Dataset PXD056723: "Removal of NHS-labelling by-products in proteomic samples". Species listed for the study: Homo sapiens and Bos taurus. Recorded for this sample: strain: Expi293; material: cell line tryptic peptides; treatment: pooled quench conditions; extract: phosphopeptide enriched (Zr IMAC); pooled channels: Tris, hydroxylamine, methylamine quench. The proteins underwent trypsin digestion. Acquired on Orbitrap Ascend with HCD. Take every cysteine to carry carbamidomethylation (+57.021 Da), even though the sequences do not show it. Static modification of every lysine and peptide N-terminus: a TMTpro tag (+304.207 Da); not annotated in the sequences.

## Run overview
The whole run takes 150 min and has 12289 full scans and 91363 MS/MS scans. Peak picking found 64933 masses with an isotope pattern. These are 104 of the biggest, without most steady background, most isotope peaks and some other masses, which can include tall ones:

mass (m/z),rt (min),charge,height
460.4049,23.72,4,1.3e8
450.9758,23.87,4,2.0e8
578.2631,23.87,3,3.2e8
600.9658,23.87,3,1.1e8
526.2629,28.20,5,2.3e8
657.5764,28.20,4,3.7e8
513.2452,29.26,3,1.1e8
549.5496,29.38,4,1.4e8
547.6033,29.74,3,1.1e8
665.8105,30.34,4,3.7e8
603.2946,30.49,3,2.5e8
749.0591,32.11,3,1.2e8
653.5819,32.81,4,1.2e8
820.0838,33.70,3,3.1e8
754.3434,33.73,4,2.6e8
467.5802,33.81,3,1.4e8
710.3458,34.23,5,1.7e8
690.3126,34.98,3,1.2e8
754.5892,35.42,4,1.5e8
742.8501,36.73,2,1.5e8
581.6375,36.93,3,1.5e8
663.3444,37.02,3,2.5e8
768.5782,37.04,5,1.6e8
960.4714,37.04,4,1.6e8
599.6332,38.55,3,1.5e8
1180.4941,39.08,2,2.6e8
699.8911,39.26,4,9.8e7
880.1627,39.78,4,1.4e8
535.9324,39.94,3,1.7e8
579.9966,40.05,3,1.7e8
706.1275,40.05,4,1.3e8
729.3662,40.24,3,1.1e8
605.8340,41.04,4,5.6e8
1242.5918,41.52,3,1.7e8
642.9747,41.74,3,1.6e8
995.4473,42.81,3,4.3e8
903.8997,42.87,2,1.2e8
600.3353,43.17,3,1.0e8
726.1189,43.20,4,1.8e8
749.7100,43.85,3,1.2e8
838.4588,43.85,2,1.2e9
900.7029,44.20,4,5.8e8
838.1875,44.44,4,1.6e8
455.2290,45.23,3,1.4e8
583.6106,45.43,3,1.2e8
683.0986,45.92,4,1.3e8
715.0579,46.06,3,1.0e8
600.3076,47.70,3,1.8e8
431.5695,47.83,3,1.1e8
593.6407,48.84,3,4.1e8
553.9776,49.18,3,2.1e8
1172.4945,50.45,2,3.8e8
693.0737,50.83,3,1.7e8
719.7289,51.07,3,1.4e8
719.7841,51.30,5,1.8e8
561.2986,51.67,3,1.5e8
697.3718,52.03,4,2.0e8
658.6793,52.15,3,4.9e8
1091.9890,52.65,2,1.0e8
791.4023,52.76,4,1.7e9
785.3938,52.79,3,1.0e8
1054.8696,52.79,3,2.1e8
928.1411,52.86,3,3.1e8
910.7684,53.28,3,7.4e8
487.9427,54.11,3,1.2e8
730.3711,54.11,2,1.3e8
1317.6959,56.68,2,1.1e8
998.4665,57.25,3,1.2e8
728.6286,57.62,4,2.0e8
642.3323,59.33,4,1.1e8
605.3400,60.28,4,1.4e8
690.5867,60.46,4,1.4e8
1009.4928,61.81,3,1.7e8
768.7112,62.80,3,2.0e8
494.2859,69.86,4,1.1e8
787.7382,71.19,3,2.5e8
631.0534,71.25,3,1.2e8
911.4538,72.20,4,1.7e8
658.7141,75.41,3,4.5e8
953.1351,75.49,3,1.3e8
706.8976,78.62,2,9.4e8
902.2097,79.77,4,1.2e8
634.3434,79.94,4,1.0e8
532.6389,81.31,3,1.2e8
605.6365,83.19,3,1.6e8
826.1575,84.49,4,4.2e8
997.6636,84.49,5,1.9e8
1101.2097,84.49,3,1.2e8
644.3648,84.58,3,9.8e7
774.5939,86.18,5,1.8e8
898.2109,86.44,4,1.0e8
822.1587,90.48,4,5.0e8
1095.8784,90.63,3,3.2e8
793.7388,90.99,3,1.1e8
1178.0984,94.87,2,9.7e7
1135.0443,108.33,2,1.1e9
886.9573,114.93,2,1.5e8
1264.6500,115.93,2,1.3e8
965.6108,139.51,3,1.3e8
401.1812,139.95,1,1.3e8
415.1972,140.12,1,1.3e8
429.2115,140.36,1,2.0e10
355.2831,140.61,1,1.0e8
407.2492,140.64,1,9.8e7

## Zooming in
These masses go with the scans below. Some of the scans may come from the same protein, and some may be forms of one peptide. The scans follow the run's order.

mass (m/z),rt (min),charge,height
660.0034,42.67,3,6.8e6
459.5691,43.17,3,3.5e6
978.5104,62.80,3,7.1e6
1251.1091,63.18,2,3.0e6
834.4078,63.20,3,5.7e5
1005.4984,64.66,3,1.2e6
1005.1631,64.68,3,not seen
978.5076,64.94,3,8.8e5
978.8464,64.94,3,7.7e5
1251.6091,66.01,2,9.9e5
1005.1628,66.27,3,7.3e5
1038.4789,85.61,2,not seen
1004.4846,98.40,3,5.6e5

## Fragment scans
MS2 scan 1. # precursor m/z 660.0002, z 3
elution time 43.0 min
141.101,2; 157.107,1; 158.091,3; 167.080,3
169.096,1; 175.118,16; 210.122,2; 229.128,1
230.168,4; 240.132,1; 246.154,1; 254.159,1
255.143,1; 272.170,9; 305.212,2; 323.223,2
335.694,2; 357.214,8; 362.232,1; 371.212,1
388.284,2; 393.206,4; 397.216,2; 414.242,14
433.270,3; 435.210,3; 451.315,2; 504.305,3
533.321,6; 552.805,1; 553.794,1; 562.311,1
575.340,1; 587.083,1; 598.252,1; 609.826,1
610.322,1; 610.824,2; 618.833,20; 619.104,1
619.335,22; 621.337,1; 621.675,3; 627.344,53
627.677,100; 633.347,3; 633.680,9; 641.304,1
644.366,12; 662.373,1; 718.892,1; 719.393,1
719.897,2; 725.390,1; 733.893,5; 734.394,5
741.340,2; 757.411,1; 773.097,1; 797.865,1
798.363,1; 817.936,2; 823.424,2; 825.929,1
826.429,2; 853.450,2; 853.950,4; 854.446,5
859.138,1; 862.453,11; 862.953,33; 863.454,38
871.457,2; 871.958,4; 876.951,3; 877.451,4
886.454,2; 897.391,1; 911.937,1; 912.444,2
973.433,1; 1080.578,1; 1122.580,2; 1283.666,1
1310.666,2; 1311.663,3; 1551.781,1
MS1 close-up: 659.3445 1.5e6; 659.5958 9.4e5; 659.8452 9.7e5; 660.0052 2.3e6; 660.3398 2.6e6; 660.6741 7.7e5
Marked peaks: 175.118 is y1+ +R, 246.154 is y2+ +A, 414.242 is y4+ +PA, 757.411 is y7+ +LTE, 886.454 is y8+ +E, 618.833 is y11++ +PPR, 362.232 is b1+ +G, 433.270 is b2+ +A, 504.305 is b3+ +A, 575.340 is b4+ +A, 157.107 is y1-H2O+, 158.091 is y1-NH3+, 229.128 is y2-NH3+, 397.216 is y4-NH3+, 1122.580 is y10-NH3+, 609.826 is y11-H2O++, 610.322 is y11-NH3++, 644.366 is b5-H3PO4+, 562.311 is b9-H3PO4++, 733.893 is b12-H3PO4++, 817.936 is b14-H3PO4++, 853.450 is b15-H3PO4++, 627.344 is p-H3PO4+++, 240.132 is PAA internal, 305.212 is cleaved tag, 610.824 is y11-NH3++ iso1, 619.335 is y11++ iso1, 627.677 is p-H3PO4+++ iso1, 734.394 is b12-H3PO4++ iso1
First choice: GAAAS(ph)PPRELTEPAAR (0.99)
Source protein: Protein downstream neighbor of Son (DONSON, Q9NYP3)

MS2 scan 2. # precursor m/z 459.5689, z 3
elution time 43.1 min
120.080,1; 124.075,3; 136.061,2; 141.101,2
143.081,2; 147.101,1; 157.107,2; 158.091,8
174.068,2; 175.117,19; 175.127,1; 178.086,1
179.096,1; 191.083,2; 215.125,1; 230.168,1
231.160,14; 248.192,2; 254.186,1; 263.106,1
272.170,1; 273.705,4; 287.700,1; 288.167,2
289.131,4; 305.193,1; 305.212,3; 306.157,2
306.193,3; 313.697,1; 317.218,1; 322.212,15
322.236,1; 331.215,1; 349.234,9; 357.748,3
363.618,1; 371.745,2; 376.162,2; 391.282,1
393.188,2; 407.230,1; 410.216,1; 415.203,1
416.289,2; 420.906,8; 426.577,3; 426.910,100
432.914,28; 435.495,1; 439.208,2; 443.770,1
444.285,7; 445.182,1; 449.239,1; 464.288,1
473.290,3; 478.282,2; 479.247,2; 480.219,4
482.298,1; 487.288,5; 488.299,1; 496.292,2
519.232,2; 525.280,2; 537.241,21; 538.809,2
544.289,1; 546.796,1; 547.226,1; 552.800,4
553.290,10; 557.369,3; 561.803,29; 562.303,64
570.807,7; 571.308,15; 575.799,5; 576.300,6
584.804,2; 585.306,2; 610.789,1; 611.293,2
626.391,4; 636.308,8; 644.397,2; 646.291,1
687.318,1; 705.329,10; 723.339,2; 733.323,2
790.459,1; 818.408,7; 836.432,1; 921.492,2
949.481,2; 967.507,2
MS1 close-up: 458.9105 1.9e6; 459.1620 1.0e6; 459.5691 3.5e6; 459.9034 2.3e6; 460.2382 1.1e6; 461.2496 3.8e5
Marked peaks: 175.117 is y1+ +R, 306.157 is y2+ +M, 393.188 is y3+ +S, 480.219 is y4+ +S, 537.241 is y5+ +G, 636.308 is y6+ +V, 231.160 is b1++ +R, 287.700 is b2++ +L, 449.239 is b5++ +S(ph)VG, 157.107 is y1-H2O+, 158.091 is y1-NH3+, 289.131 is y2-NH3+, 376.162 is y3-NH3+, 519.232 is y5-H2O+, 705.329 is y7-H3PO4+, 818.408 is y8-H3PO4+, 557.369 is b2-NH3+, 322.212 is b3-H3PO4++, 371.745 is b4-H3PO4++, 443.770 is b6-H3PO4++, 487.288 is b7-H3PO4++, 426.910 is p-H3PO4+++, 305.212 is cleaved tag
First choice: RLS(ph)VGSSMR (0.99)
Source protein: Large neutral amino acids transporter small subunit 4 (SLC43A2, Q8N370)

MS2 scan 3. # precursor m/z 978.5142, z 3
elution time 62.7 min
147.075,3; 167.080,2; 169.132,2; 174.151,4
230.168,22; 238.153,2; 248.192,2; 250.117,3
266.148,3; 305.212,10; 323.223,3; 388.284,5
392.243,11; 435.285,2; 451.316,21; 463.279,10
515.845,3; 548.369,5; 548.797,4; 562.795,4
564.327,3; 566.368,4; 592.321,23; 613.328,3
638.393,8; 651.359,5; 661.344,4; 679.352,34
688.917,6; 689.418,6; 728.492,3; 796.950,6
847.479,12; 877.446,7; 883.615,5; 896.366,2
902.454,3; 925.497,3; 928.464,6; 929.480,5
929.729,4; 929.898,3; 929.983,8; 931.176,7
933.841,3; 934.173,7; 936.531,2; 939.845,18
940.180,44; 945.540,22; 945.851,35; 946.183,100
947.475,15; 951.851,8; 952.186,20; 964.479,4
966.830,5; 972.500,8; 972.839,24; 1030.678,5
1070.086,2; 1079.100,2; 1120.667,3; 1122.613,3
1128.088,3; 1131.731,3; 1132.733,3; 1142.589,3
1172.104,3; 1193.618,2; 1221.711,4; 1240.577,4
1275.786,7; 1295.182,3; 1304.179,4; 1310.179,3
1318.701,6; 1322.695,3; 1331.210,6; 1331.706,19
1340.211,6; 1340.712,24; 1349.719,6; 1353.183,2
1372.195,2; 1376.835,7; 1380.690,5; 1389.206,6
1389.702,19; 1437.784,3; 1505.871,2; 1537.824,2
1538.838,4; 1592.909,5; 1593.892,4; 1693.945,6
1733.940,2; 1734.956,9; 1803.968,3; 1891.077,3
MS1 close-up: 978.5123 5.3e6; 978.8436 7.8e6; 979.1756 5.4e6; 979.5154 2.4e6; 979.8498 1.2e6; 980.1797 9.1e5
Marked peaks: 451.316 is y1+ +K, 883.615 is y2+ +K, 1030.678 is y3+ +F, 515.845 is y3++, 1131.731 is y4+ +T, 566.368 is y4++, 1275.786 is y6+ +GS, 638.393 is y6++, 1376.835 is y7+ +T, 688.917 is y7++, 1505.871 is y8+ +E, 1592.909 is y9+ +S, 796.950 is y9++, 1693.945 is y10+ +T, 847.479 is y10++, 945.540 is y12++ +PV, 1128.088 is y15++ +PTS(ph), 392.243 is b1+ +S, 463.279 is b2+ +A, 592.321 is b3+ +E, 679.352 is b4+ +S, 877.446 is b6+ +PT, 1240.577 is b9+ +S(ph)PV, 936.531 is y12-H2O++, 1079.100 is y15-H3PO4++, 1122.613 is y16-H3PO4++, 661.344 is b4-H2O+, 1142.589 is b9-H3PO4+, 435.285 is a2+, 564.327 is a3+, 651.359 is a4+, 945.851 is p-H3PO4+++, 972.500 is p-H2O+++, 972.839 is p-NH3+++, 305.212 is cleaved tag, 689.418 is y7++ iso1, 946.183 is p-H3PO4+++ iso1, 1132.733 is y4+ iso1
First choice: SAESPTS(ph)PVTSETGSTFKK (0.98)
Source protein: A-kinase anchor protein 12 (AKAP12, Q02952)

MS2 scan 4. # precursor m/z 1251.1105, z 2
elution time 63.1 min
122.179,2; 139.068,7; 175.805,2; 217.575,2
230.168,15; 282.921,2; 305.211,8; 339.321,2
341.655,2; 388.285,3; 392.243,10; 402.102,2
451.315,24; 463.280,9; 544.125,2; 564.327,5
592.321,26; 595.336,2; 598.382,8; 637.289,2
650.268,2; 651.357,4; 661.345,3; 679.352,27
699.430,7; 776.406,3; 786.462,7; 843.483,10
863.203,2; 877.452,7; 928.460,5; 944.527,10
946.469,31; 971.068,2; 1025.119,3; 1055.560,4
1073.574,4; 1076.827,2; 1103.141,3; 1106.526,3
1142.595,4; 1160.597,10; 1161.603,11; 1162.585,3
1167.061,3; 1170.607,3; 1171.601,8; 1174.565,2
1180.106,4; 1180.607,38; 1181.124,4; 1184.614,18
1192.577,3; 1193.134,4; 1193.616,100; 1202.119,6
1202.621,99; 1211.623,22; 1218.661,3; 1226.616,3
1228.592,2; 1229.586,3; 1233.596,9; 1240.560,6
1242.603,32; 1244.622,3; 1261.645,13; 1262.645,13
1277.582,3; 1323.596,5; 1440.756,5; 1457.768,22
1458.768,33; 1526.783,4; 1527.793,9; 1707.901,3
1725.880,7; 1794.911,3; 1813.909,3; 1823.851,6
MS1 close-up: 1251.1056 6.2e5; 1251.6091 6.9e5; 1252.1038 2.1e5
Compared with scan 3, the neutral mass is about 432.31 Da lighter. The peaks in common include scan 3's b1+, b2+, b3+, b4+, b6+, b9+ and y1+. Shifted by that mass: scan 3's y4+ to 699.430 (y3+ here), y6+ to 843.483 (y5+ here), y7+ to 944.527 (y6+ here), y8+ to 1073.574 (y7+ here), y9+ to 1160.597 (y8+ here).
Marked peaks: 451.315 is y1+ +K, 598.382 is y2+ +F, 699.430 is y3+ +T, 786.462 is y4+ +S, 843.483 is y5+ +G, 944.527 is y6+ +T, 1073.574 is y7+ +E, 1160.597 is y8+ +S, 1261.645 is y9+ +T, 1457.768 is y11+ +PV, 392.243 is b1+ +S, 463.280 is b2+ +A, 592.321 is b3+ +E, 679.352 is b4+ +S, 776.406 is b5+ +P, 877.452 is b6+ +T, 1240.560 is b9+ +S(ph)PV, 1055.560 is y7-H2O+, 1244.622 is y9-NH3+, 1526.783 is y12-H3PO4+, 661.345 is b4-H2O+, 946.469 is b7-H3PO4+, 1142.595 is b9-H3PO4+, 1323.596 is b10-H2O+, 564.327 is a3+, 651.357 is a4+, 1202.119 is p-H3PO4++, 1242.603 is p-NH3++, 305.211 is cleaved tag, 1161.603 is y8+ iso1, 1262.645 is y9+ iso1, 1458.768 is y11+ iso1
First choice: SAESPTS(ph)PVTSETGSTFK (0.99)
Source protein: A-kinase anchor protein 12 (AKAP12, Q02952)

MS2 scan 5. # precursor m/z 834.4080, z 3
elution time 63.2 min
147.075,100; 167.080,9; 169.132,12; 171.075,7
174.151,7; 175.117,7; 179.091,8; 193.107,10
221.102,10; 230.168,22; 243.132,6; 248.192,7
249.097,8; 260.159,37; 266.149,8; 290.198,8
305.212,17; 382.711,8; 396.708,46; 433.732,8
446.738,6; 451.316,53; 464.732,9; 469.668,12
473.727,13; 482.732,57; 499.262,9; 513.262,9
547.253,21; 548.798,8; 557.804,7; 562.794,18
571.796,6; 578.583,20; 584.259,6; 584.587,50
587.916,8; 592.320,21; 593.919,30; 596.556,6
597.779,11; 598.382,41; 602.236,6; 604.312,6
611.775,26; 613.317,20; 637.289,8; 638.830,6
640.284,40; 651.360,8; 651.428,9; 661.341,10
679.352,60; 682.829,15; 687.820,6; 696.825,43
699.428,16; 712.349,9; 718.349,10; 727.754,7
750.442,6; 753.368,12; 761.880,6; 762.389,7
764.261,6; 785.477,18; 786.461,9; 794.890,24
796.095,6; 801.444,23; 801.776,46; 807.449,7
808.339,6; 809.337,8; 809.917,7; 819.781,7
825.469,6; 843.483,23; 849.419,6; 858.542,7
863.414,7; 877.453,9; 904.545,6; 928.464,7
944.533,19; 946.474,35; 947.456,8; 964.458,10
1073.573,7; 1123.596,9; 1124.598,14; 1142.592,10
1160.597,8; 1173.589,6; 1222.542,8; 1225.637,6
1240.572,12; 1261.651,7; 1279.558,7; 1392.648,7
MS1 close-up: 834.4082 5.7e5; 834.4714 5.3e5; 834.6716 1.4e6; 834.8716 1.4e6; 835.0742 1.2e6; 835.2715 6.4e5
The same neutral mass as scan 4, in a different charge state and at about the same time. Shared peaks include that scan's y2+, y3+, y4+, y5+, y6+, y7+, y8+ and y9+.
Marked peaks: 451.316 is y1+ +K, 598.382 is y2+ +F, 699.428 is y3+ +T, 786.461 is y4+ +S, 843.483 is y5+ +G, 944.533 is y6+ +T, 1073.573 is y7+ +E, 1160.597 is y8+ +S, 1261.651 is y9+ +T, 863.414 is y13++, 592.320 is b3+ +SAE, 679.352 is b4+ +S, 877.453 is b6+ +PT, 1240.572 is b9+ +S(ph)PV, 825.469 is y5-H2O+, 571.796 is y8-H2O++, 661.341 is b4-H2O+, 946.474 is b7-H3PO4+, 1142.592 is b9-H3PO4+, 651.360 is a4+, 305.212 is cleaved tag
First choice: SAESPTS(ph)PVTSETGSTFK (0.95)
Source protein: A-kinase anchor protein 12 (AKAP12, Q02952)

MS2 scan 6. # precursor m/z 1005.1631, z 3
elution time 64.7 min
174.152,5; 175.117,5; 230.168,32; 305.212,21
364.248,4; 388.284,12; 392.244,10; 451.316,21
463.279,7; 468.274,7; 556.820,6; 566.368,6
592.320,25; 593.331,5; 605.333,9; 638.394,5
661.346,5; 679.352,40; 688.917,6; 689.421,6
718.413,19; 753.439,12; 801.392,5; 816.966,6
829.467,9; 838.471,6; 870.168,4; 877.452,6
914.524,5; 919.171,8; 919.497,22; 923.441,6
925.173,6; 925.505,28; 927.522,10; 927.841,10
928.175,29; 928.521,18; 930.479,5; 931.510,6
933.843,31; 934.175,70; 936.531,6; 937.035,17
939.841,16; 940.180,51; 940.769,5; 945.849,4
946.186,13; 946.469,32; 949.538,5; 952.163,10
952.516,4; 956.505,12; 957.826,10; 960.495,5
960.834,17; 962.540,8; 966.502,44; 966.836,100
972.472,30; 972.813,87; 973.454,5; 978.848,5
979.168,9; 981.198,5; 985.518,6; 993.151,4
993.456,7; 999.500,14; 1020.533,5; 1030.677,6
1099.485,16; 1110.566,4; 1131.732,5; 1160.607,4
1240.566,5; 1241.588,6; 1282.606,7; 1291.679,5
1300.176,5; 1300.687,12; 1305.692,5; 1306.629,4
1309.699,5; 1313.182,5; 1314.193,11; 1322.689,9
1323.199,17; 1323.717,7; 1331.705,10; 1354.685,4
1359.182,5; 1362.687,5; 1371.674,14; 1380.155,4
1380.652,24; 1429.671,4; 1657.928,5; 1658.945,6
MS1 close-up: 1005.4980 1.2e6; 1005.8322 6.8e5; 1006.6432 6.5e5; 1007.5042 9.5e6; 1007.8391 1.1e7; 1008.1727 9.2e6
Compared with scan 3, this peptide measures about 79.95 Da heavier. Recurring here: that scan's b6+, b9+, y1+, y3+, y4+, y4++, y6++ and y7++. Shifted by that mass, divided by the ion's charge: scan 3's y12++ to 985.518.
Marked peaks: 451.316 is y1+ +K, 1030.677 is y3+ +FK, 1131.732 is y4+ +T, 566.368 is y4++, 638.394 is y6++ +GS, 688.917 is y7++ +T, 753.439 is y8++ +E, 985.518 is y12++, 392.244 is b1+ +S, 463.279 is b2+ +A, 592.320 is b3+ +E, 679.352 is b4+ +S, 877.452 is b6+ +PT, 1240.566 is b9+ +S(ph)PV, 838.471 is y10-H3PO4++, 936.531 is y12-H3PO4++, 661.346 is b4-H2O+, 946.469 is b7-H3PO4+, 364.248 is a1+, 305.212 is cleaved tag, 689.421 is y7++ iso1
First choice: SAESPTS(ph)PVTS(ph)ETGSTFKK (0.70) or SAESPTS(ph)PVT(ph)SETGSTFKK (0.25)
Source protein: A-kinase anchor protein 12 (AKAP12, Q02952)

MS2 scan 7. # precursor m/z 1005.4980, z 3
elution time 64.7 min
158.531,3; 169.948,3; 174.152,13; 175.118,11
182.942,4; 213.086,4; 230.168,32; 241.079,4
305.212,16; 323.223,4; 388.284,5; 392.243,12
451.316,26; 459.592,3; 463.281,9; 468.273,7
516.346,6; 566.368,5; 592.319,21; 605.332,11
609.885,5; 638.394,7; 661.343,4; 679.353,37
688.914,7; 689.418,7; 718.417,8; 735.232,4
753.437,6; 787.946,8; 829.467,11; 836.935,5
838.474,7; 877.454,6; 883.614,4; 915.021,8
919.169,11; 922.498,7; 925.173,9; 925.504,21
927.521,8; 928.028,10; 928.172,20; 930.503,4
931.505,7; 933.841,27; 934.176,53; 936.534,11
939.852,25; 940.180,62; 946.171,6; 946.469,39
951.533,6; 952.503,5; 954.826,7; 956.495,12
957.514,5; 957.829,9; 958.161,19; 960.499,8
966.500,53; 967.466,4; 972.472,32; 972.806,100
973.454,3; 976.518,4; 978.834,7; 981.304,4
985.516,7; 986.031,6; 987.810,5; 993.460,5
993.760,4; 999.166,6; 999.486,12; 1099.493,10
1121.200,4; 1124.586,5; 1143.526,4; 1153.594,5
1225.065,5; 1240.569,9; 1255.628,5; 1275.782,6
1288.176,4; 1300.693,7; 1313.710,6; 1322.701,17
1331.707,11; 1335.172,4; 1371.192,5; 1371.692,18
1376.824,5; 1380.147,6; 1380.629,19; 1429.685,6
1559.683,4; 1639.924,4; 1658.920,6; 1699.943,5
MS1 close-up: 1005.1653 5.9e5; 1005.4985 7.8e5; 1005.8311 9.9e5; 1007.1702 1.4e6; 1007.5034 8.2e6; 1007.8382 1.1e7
Marked peaks: 451.316 is y1+ +K, 883.614 is y2+ +K, 566.368 is y4++ +TF, 609.885 is y5++ +S, 1275.782 is y6+ +G, 638.394 is y6++, 1376.824 is y7+ +T, 688.914 is y7++, 753.437 is y8++ +E, 836.935 is y9++ +S(ph), 985.516 is y12++ +PVT, 392.243 is b1+ +S, 463.281 is b2+ +A, 592.319 is b3+ +E, 679.353 is b4+ +S, 877.454 is b6+ +PT, 1240.569 is b9+ +S(ph)PV, 787.946 is y9-H3PO4++, 838.474 is y10-H3PO4++, 936.534 is y12-H3PO4++, 976.518 is y12-H2O++, 661.343 is b4-H2O+, 946.469 is b7-H3PO4+, 999.166 is p-H2O+++, 999.486 is p-NH3+++, 305.212 is cleaved tag, 689.418 is y7++ iso1
First choice: SAESPTS(ph)PVTS(ph)ETGSTFKK as its M+1 isotope (0.98)
Source protein: A-kinase anchor protein 12 (AKAP12, Q02952)

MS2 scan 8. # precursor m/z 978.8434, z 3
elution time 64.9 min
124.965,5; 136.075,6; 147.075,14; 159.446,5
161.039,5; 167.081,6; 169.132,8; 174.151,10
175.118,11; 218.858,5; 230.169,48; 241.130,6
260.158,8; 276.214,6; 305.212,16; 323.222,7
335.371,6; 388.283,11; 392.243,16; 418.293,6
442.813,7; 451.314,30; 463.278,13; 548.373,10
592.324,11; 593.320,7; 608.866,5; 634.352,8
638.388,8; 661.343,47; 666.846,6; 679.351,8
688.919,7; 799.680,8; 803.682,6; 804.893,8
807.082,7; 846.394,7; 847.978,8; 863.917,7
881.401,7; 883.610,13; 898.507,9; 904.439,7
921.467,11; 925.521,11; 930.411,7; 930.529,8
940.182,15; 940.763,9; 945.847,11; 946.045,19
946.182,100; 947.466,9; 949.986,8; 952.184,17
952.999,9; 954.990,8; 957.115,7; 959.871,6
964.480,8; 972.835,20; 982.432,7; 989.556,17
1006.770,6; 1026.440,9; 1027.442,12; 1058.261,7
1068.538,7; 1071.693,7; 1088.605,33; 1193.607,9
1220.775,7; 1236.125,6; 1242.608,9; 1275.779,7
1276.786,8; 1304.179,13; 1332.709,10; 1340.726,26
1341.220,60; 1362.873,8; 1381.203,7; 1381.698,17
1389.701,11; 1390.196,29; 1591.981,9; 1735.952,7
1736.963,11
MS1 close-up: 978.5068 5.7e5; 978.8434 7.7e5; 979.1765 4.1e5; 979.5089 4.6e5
Marked peaks: 451.314 is y1+ +K, 883.610 is y2+ +K, 1275.779 is y6+, 638.388 is y6++, 688.919 is y7++ +T, 1236.125 is y17++, 392.243 is b1+ +S, 463.278 is b2+ +A, 592.324 is b3+ +E, 679.351 is b4+ +S, 661.343 is b4-H2O+, 1026.440 is b7-H2O+, 945.847 is p-H3PO4+++, 972.835 is p-NH3+++, 305.212 is cleaved tag, 946.182 is p-H3PO4+++ iso1, 1027.442 is b7-H2O+ iso1, 1276.786 is y6+ iso1
First choice: SAESPTS(ph)PVTSETGSTFKK as its M+1 isotope (0.30) or SAESPTSPVTS(ph)ETGSTFKK as its M+1 isotope (0.25) or SAESPTSPVT(ph)SETGSTFKK as its M+1 isotope (0.15) or SAES(ph)PTSPVTSETGSTFKK as its M+1 isotope (0.10) or something unlisted (0.20)
Source protein: A-kinase anchor protein 12 (AKAP12, Q02952), if the peptide is right

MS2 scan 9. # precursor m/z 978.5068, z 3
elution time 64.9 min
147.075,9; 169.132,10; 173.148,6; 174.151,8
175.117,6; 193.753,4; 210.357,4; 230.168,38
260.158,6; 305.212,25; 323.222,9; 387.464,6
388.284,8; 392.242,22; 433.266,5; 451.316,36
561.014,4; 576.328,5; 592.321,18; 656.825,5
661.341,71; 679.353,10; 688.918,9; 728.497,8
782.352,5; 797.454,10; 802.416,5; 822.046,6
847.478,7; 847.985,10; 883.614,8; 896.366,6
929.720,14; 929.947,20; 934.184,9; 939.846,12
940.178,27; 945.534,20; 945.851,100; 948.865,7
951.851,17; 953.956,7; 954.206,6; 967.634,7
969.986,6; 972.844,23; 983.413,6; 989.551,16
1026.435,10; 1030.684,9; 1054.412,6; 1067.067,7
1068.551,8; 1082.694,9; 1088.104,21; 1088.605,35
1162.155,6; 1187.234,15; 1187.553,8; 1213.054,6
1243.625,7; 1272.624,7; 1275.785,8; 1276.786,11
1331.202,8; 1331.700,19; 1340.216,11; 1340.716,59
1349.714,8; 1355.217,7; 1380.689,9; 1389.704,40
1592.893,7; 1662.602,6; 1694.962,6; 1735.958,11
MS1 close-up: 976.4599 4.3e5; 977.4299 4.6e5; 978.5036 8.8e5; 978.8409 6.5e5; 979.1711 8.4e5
Same precursor as scan 3, but 2 min later. A modification may sit on another residue here, which would move the fragments between the two sites. Recurring here: scan 3's y1+, y2+, y3+, y6+, y7++, y9+, y10++ and y12++.
Marked peaks: 451.316 is y1+ +K, 883.614 is y2+ +K, 1030.684 is y3+ +F, 1275.785 is y6+ +GST, 688.918 is y7++ +T, 1592.893 is y9+ +SE, 847.478 is y10++ +T, 945.534 is y12++ +PV, 1088.104 is y15++ +PTS, 392.242 is b1+ +S, 592.321 is b3+ +AE, 661.341 is b4-H3PO4+, 1026.435 is b7-H2O+, 1243.625 is b10-H3PO4+, 945.851 is p-H3PO4+++, 305.212 is cleaved tag, 847.985 is y10++ iso1, 1088.605 is y15++ iso1, 1276.786 is y6+ iso1
First choice: SAES(ph)PTSPVTSETGSTFKK (0.70) or SAESPTS(ph)PVTSETGSTFKK (0.20)
Source protein: A-kinase anchor protein 12 (AKAP12, Q02952)

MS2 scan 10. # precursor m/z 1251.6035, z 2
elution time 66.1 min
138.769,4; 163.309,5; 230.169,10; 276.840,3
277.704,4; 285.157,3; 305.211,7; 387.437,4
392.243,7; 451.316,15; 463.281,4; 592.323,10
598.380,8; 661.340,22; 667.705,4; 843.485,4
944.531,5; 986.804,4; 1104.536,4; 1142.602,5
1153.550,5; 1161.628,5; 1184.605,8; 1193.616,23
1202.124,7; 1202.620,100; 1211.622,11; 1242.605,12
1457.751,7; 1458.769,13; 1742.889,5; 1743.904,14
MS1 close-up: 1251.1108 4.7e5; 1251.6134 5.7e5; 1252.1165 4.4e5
Marked peaks: 451.316 is y1+ +K, 598.380 is y2+ +F, 843.485 is y5+ +GST, 944.531 is y6+ +T, 1457.751 is y11+, 1742.889 is y14+ +PTS, 392.243 is b1+ +S, 463.281 is b2+ +A, 592.323 is b3+ +E, 661.340 is b4-H3PO4+, 1142.602 is b9-H3PO4+, 1202.124 is p-H3PO4++, 1242.605 is p-NH3++, 305.211 is cleaved tag, 1202.620 is p-H3PO4++ iso1, 1743.904 is y14+ iso1
First choice: SAES(ph)PTSPVTSETGSTFK as its M+1 isotope (0.90)
Source protein: A-kinase anchor protein 12 (AKAP12, Q02952)

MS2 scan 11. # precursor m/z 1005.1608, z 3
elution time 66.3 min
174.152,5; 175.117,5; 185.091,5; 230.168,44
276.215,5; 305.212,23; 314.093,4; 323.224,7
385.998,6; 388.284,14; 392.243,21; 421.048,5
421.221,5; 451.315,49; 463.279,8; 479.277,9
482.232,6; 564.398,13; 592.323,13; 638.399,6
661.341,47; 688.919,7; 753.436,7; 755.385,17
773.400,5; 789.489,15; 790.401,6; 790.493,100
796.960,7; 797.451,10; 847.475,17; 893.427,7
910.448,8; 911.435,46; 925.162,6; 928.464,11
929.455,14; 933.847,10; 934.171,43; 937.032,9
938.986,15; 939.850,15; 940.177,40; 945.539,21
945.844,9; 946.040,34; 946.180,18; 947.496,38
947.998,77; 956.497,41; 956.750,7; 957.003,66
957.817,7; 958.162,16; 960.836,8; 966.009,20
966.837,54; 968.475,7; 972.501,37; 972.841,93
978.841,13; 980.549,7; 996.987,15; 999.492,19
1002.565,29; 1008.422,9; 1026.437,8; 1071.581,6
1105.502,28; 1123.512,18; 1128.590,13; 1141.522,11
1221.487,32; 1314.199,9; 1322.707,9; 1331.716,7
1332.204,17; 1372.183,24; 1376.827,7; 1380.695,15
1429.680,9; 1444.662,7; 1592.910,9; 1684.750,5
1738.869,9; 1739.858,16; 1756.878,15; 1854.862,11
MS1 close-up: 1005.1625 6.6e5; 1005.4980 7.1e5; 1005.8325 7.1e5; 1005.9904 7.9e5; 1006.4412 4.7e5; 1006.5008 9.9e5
Compared with scan 3, this peptide measures about 79.94 Da heavier. Recurring here: scan 3's y1+, y6++, y7+, y7++, y9+, y9++, y10++ and y12++.
Marked peaks: 451.315 is y1+ +K, 638.399 is y6++, 1376.827 is y7+ +T, 688.919 is y7++, 753.436 is y8++ +E, 1592.910 is y9+ +S, 796.960 is y9++, 847.475 is y10++ +T, 945.539 is y12++ +PV, 392.243 is b1+ +S, 463.279 is b2+ +A, 592.323 is b3+ +E, 1221.487 is b8+, 937.032 is y12-NH3++, 661.341 is b4-H3PO4+, 1026.437 is b7-H3PO4+, 1123.512 is b8-H3PO4+, 972.501 is p-H3PO4+++, 999.492 is p-NH3+++, 305.212 is cleaved tag, 946.040 is y12++ iso1, 972.841 is p-H3PO4+++ iso1
First choice: SAES(ph)PTS(ph)PVTSETGSTFKK (0.90) or SAES(ph)PT(ph)SPVTSETGSTFKK (0.05)
Source protein: A-kinase anchor protein 12 (AKAP12, Q02952)

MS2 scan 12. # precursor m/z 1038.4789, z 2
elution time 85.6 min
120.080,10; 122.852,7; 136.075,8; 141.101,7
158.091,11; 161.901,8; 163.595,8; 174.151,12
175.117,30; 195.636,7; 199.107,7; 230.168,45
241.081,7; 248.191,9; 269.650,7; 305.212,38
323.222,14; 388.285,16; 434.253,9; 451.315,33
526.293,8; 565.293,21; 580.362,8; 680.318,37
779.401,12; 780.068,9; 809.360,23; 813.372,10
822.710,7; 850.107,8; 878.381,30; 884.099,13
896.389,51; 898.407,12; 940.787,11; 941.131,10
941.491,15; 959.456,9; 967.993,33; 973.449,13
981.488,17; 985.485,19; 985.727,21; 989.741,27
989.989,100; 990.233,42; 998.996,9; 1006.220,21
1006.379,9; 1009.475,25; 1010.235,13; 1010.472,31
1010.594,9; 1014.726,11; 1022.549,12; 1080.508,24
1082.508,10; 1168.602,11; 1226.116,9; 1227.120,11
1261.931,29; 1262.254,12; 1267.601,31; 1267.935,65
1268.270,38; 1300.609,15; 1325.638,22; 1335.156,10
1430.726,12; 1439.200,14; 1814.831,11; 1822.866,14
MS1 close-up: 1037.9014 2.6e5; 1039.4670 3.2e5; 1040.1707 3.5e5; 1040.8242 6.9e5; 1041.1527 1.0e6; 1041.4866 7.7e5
Marked peaks: 175.117 is y1+ +R, 1267.601 is y10+, 434.253 is b1+ +E, 565.293 is b2+ +M, 809.360 is b4+ +ED, 896.389 is b5+ +S, 158.091 is y1-NH3+, 878.381 is b5-H2O+, 305.212 is cleaved tag
First choice: EMEDSNRNS(ph)IVELR (0.70) or EMEDS(ph)NRNSIVELR (0.15) or something unlisted (0.15)
Source protein: Sodium channel and clathrin linker 1 (SCLT1, Q96NL6)

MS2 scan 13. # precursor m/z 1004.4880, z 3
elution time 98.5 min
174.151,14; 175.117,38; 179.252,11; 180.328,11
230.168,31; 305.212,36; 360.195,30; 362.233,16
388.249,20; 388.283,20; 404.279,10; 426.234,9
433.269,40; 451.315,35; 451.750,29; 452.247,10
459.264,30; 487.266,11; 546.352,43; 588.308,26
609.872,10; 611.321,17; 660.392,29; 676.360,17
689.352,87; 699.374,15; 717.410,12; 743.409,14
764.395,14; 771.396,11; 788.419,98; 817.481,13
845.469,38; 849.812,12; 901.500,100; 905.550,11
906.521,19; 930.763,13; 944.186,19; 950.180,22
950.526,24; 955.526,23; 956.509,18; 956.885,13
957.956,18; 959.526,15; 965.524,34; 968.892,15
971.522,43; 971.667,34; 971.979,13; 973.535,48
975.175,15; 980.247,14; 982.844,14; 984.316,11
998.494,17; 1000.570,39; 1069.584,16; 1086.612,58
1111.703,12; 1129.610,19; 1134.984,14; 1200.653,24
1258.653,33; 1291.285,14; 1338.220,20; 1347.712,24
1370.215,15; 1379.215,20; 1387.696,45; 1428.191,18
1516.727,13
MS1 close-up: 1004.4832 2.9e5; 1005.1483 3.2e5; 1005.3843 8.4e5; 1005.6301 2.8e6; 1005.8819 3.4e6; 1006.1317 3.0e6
Marked peaks: 175.117 is y1+ +R, 360.195 is y3+ +GQ, 459.264 is y4+ +V, 588.308 is y5+ +E, 689.352 is y6+ +T, 788.419 is y7+ +V, 901.500 is y8+ +I, 1000.570 is y9+ +V, 1129.610 is y10+ +E, 1258.653 is y11+ +E, 1387.696 is y12+ +E, 1516.727 is y13+ +E, 362.233 is b1+ +G, 433.269 is b2+ +A, 546.352 is b3+ +L, 660.392 is b4+ +N, 717.410 is b5+ +G, 845.469 is b6+ +Q, 973.535 is b8+ +GA, 1086.612 is b9+ +L, 1200.653 is b10+ +N, 771.396 is y7-NH3+, 955.526 is b8-H2O+, 956.509 is b8-NH3+, 1069.584 is b9-NH3+, 817.481 is a6+, 305.212 is cleaved tag
First choice: GALNGQGALNS(ph)QEEEEVIVTEVGQR (0.99)
Source protein: A-kinase anchor protein 12 (AKAP12, Q02952)

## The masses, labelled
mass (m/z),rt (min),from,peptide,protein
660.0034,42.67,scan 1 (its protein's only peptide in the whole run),GAAAS(ph)PPRELTEPAAR,DONSON (rests on one peptide)
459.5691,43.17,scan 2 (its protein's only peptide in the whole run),RLS(ph)VGSSMR,SLC43A2 (rests on one peptide)
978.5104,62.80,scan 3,SAESPTS(ph)PVTSETGSTFKK,AKAP12
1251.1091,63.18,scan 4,SAESPTS(ph)PVTSETGSTFK,AKAP12
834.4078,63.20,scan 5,SAESPTS(ph)PVTSETGSTFK,AKAP12
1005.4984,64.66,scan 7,SAESPTS(ph)PVTS(ph)ETGSTFKK as its M+1 isotope,AKAP12
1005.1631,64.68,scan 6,SAESPTS(ph)PVTS(ph)ETGSTFKK (site uncertain),AKAP12
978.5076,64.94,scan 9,SAES(ph)PTSPVTSETGSTFKK (site uncertain),AKAP12
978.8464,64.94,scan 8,SAESPTS(ph)PVTSETGSTFKK as its M+1 isotope (only a guess),"AKAP12, if the peptide is right"
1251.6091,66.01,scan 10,SAES(ph)PTSPVTSETGSTFK as its M+1 isotope,AKAP12
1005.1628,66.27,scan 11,SAES(ph)PTS(ph)PVTSETGSTFKK (site uncertain),AKAP12
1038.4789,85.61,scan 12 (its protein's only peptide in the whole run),EMEDSNRNS(ph)IVELR (site uncertain),SCLT1 (rests on one peptide)
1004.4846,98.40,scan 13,GALNGQGALNS(ph)QEEEEVIVTEVGQR,AKAP12

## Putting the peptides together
- Scans 3, 4, 5, 6, 7, 9, 10, 11 and 13: 3 peptides of A-kinase anchor protein 12 (AKAP12, Q02952). These scans cover residues 86-110 and 280-298 of its 1782 residues. Scan 8 may belong here too.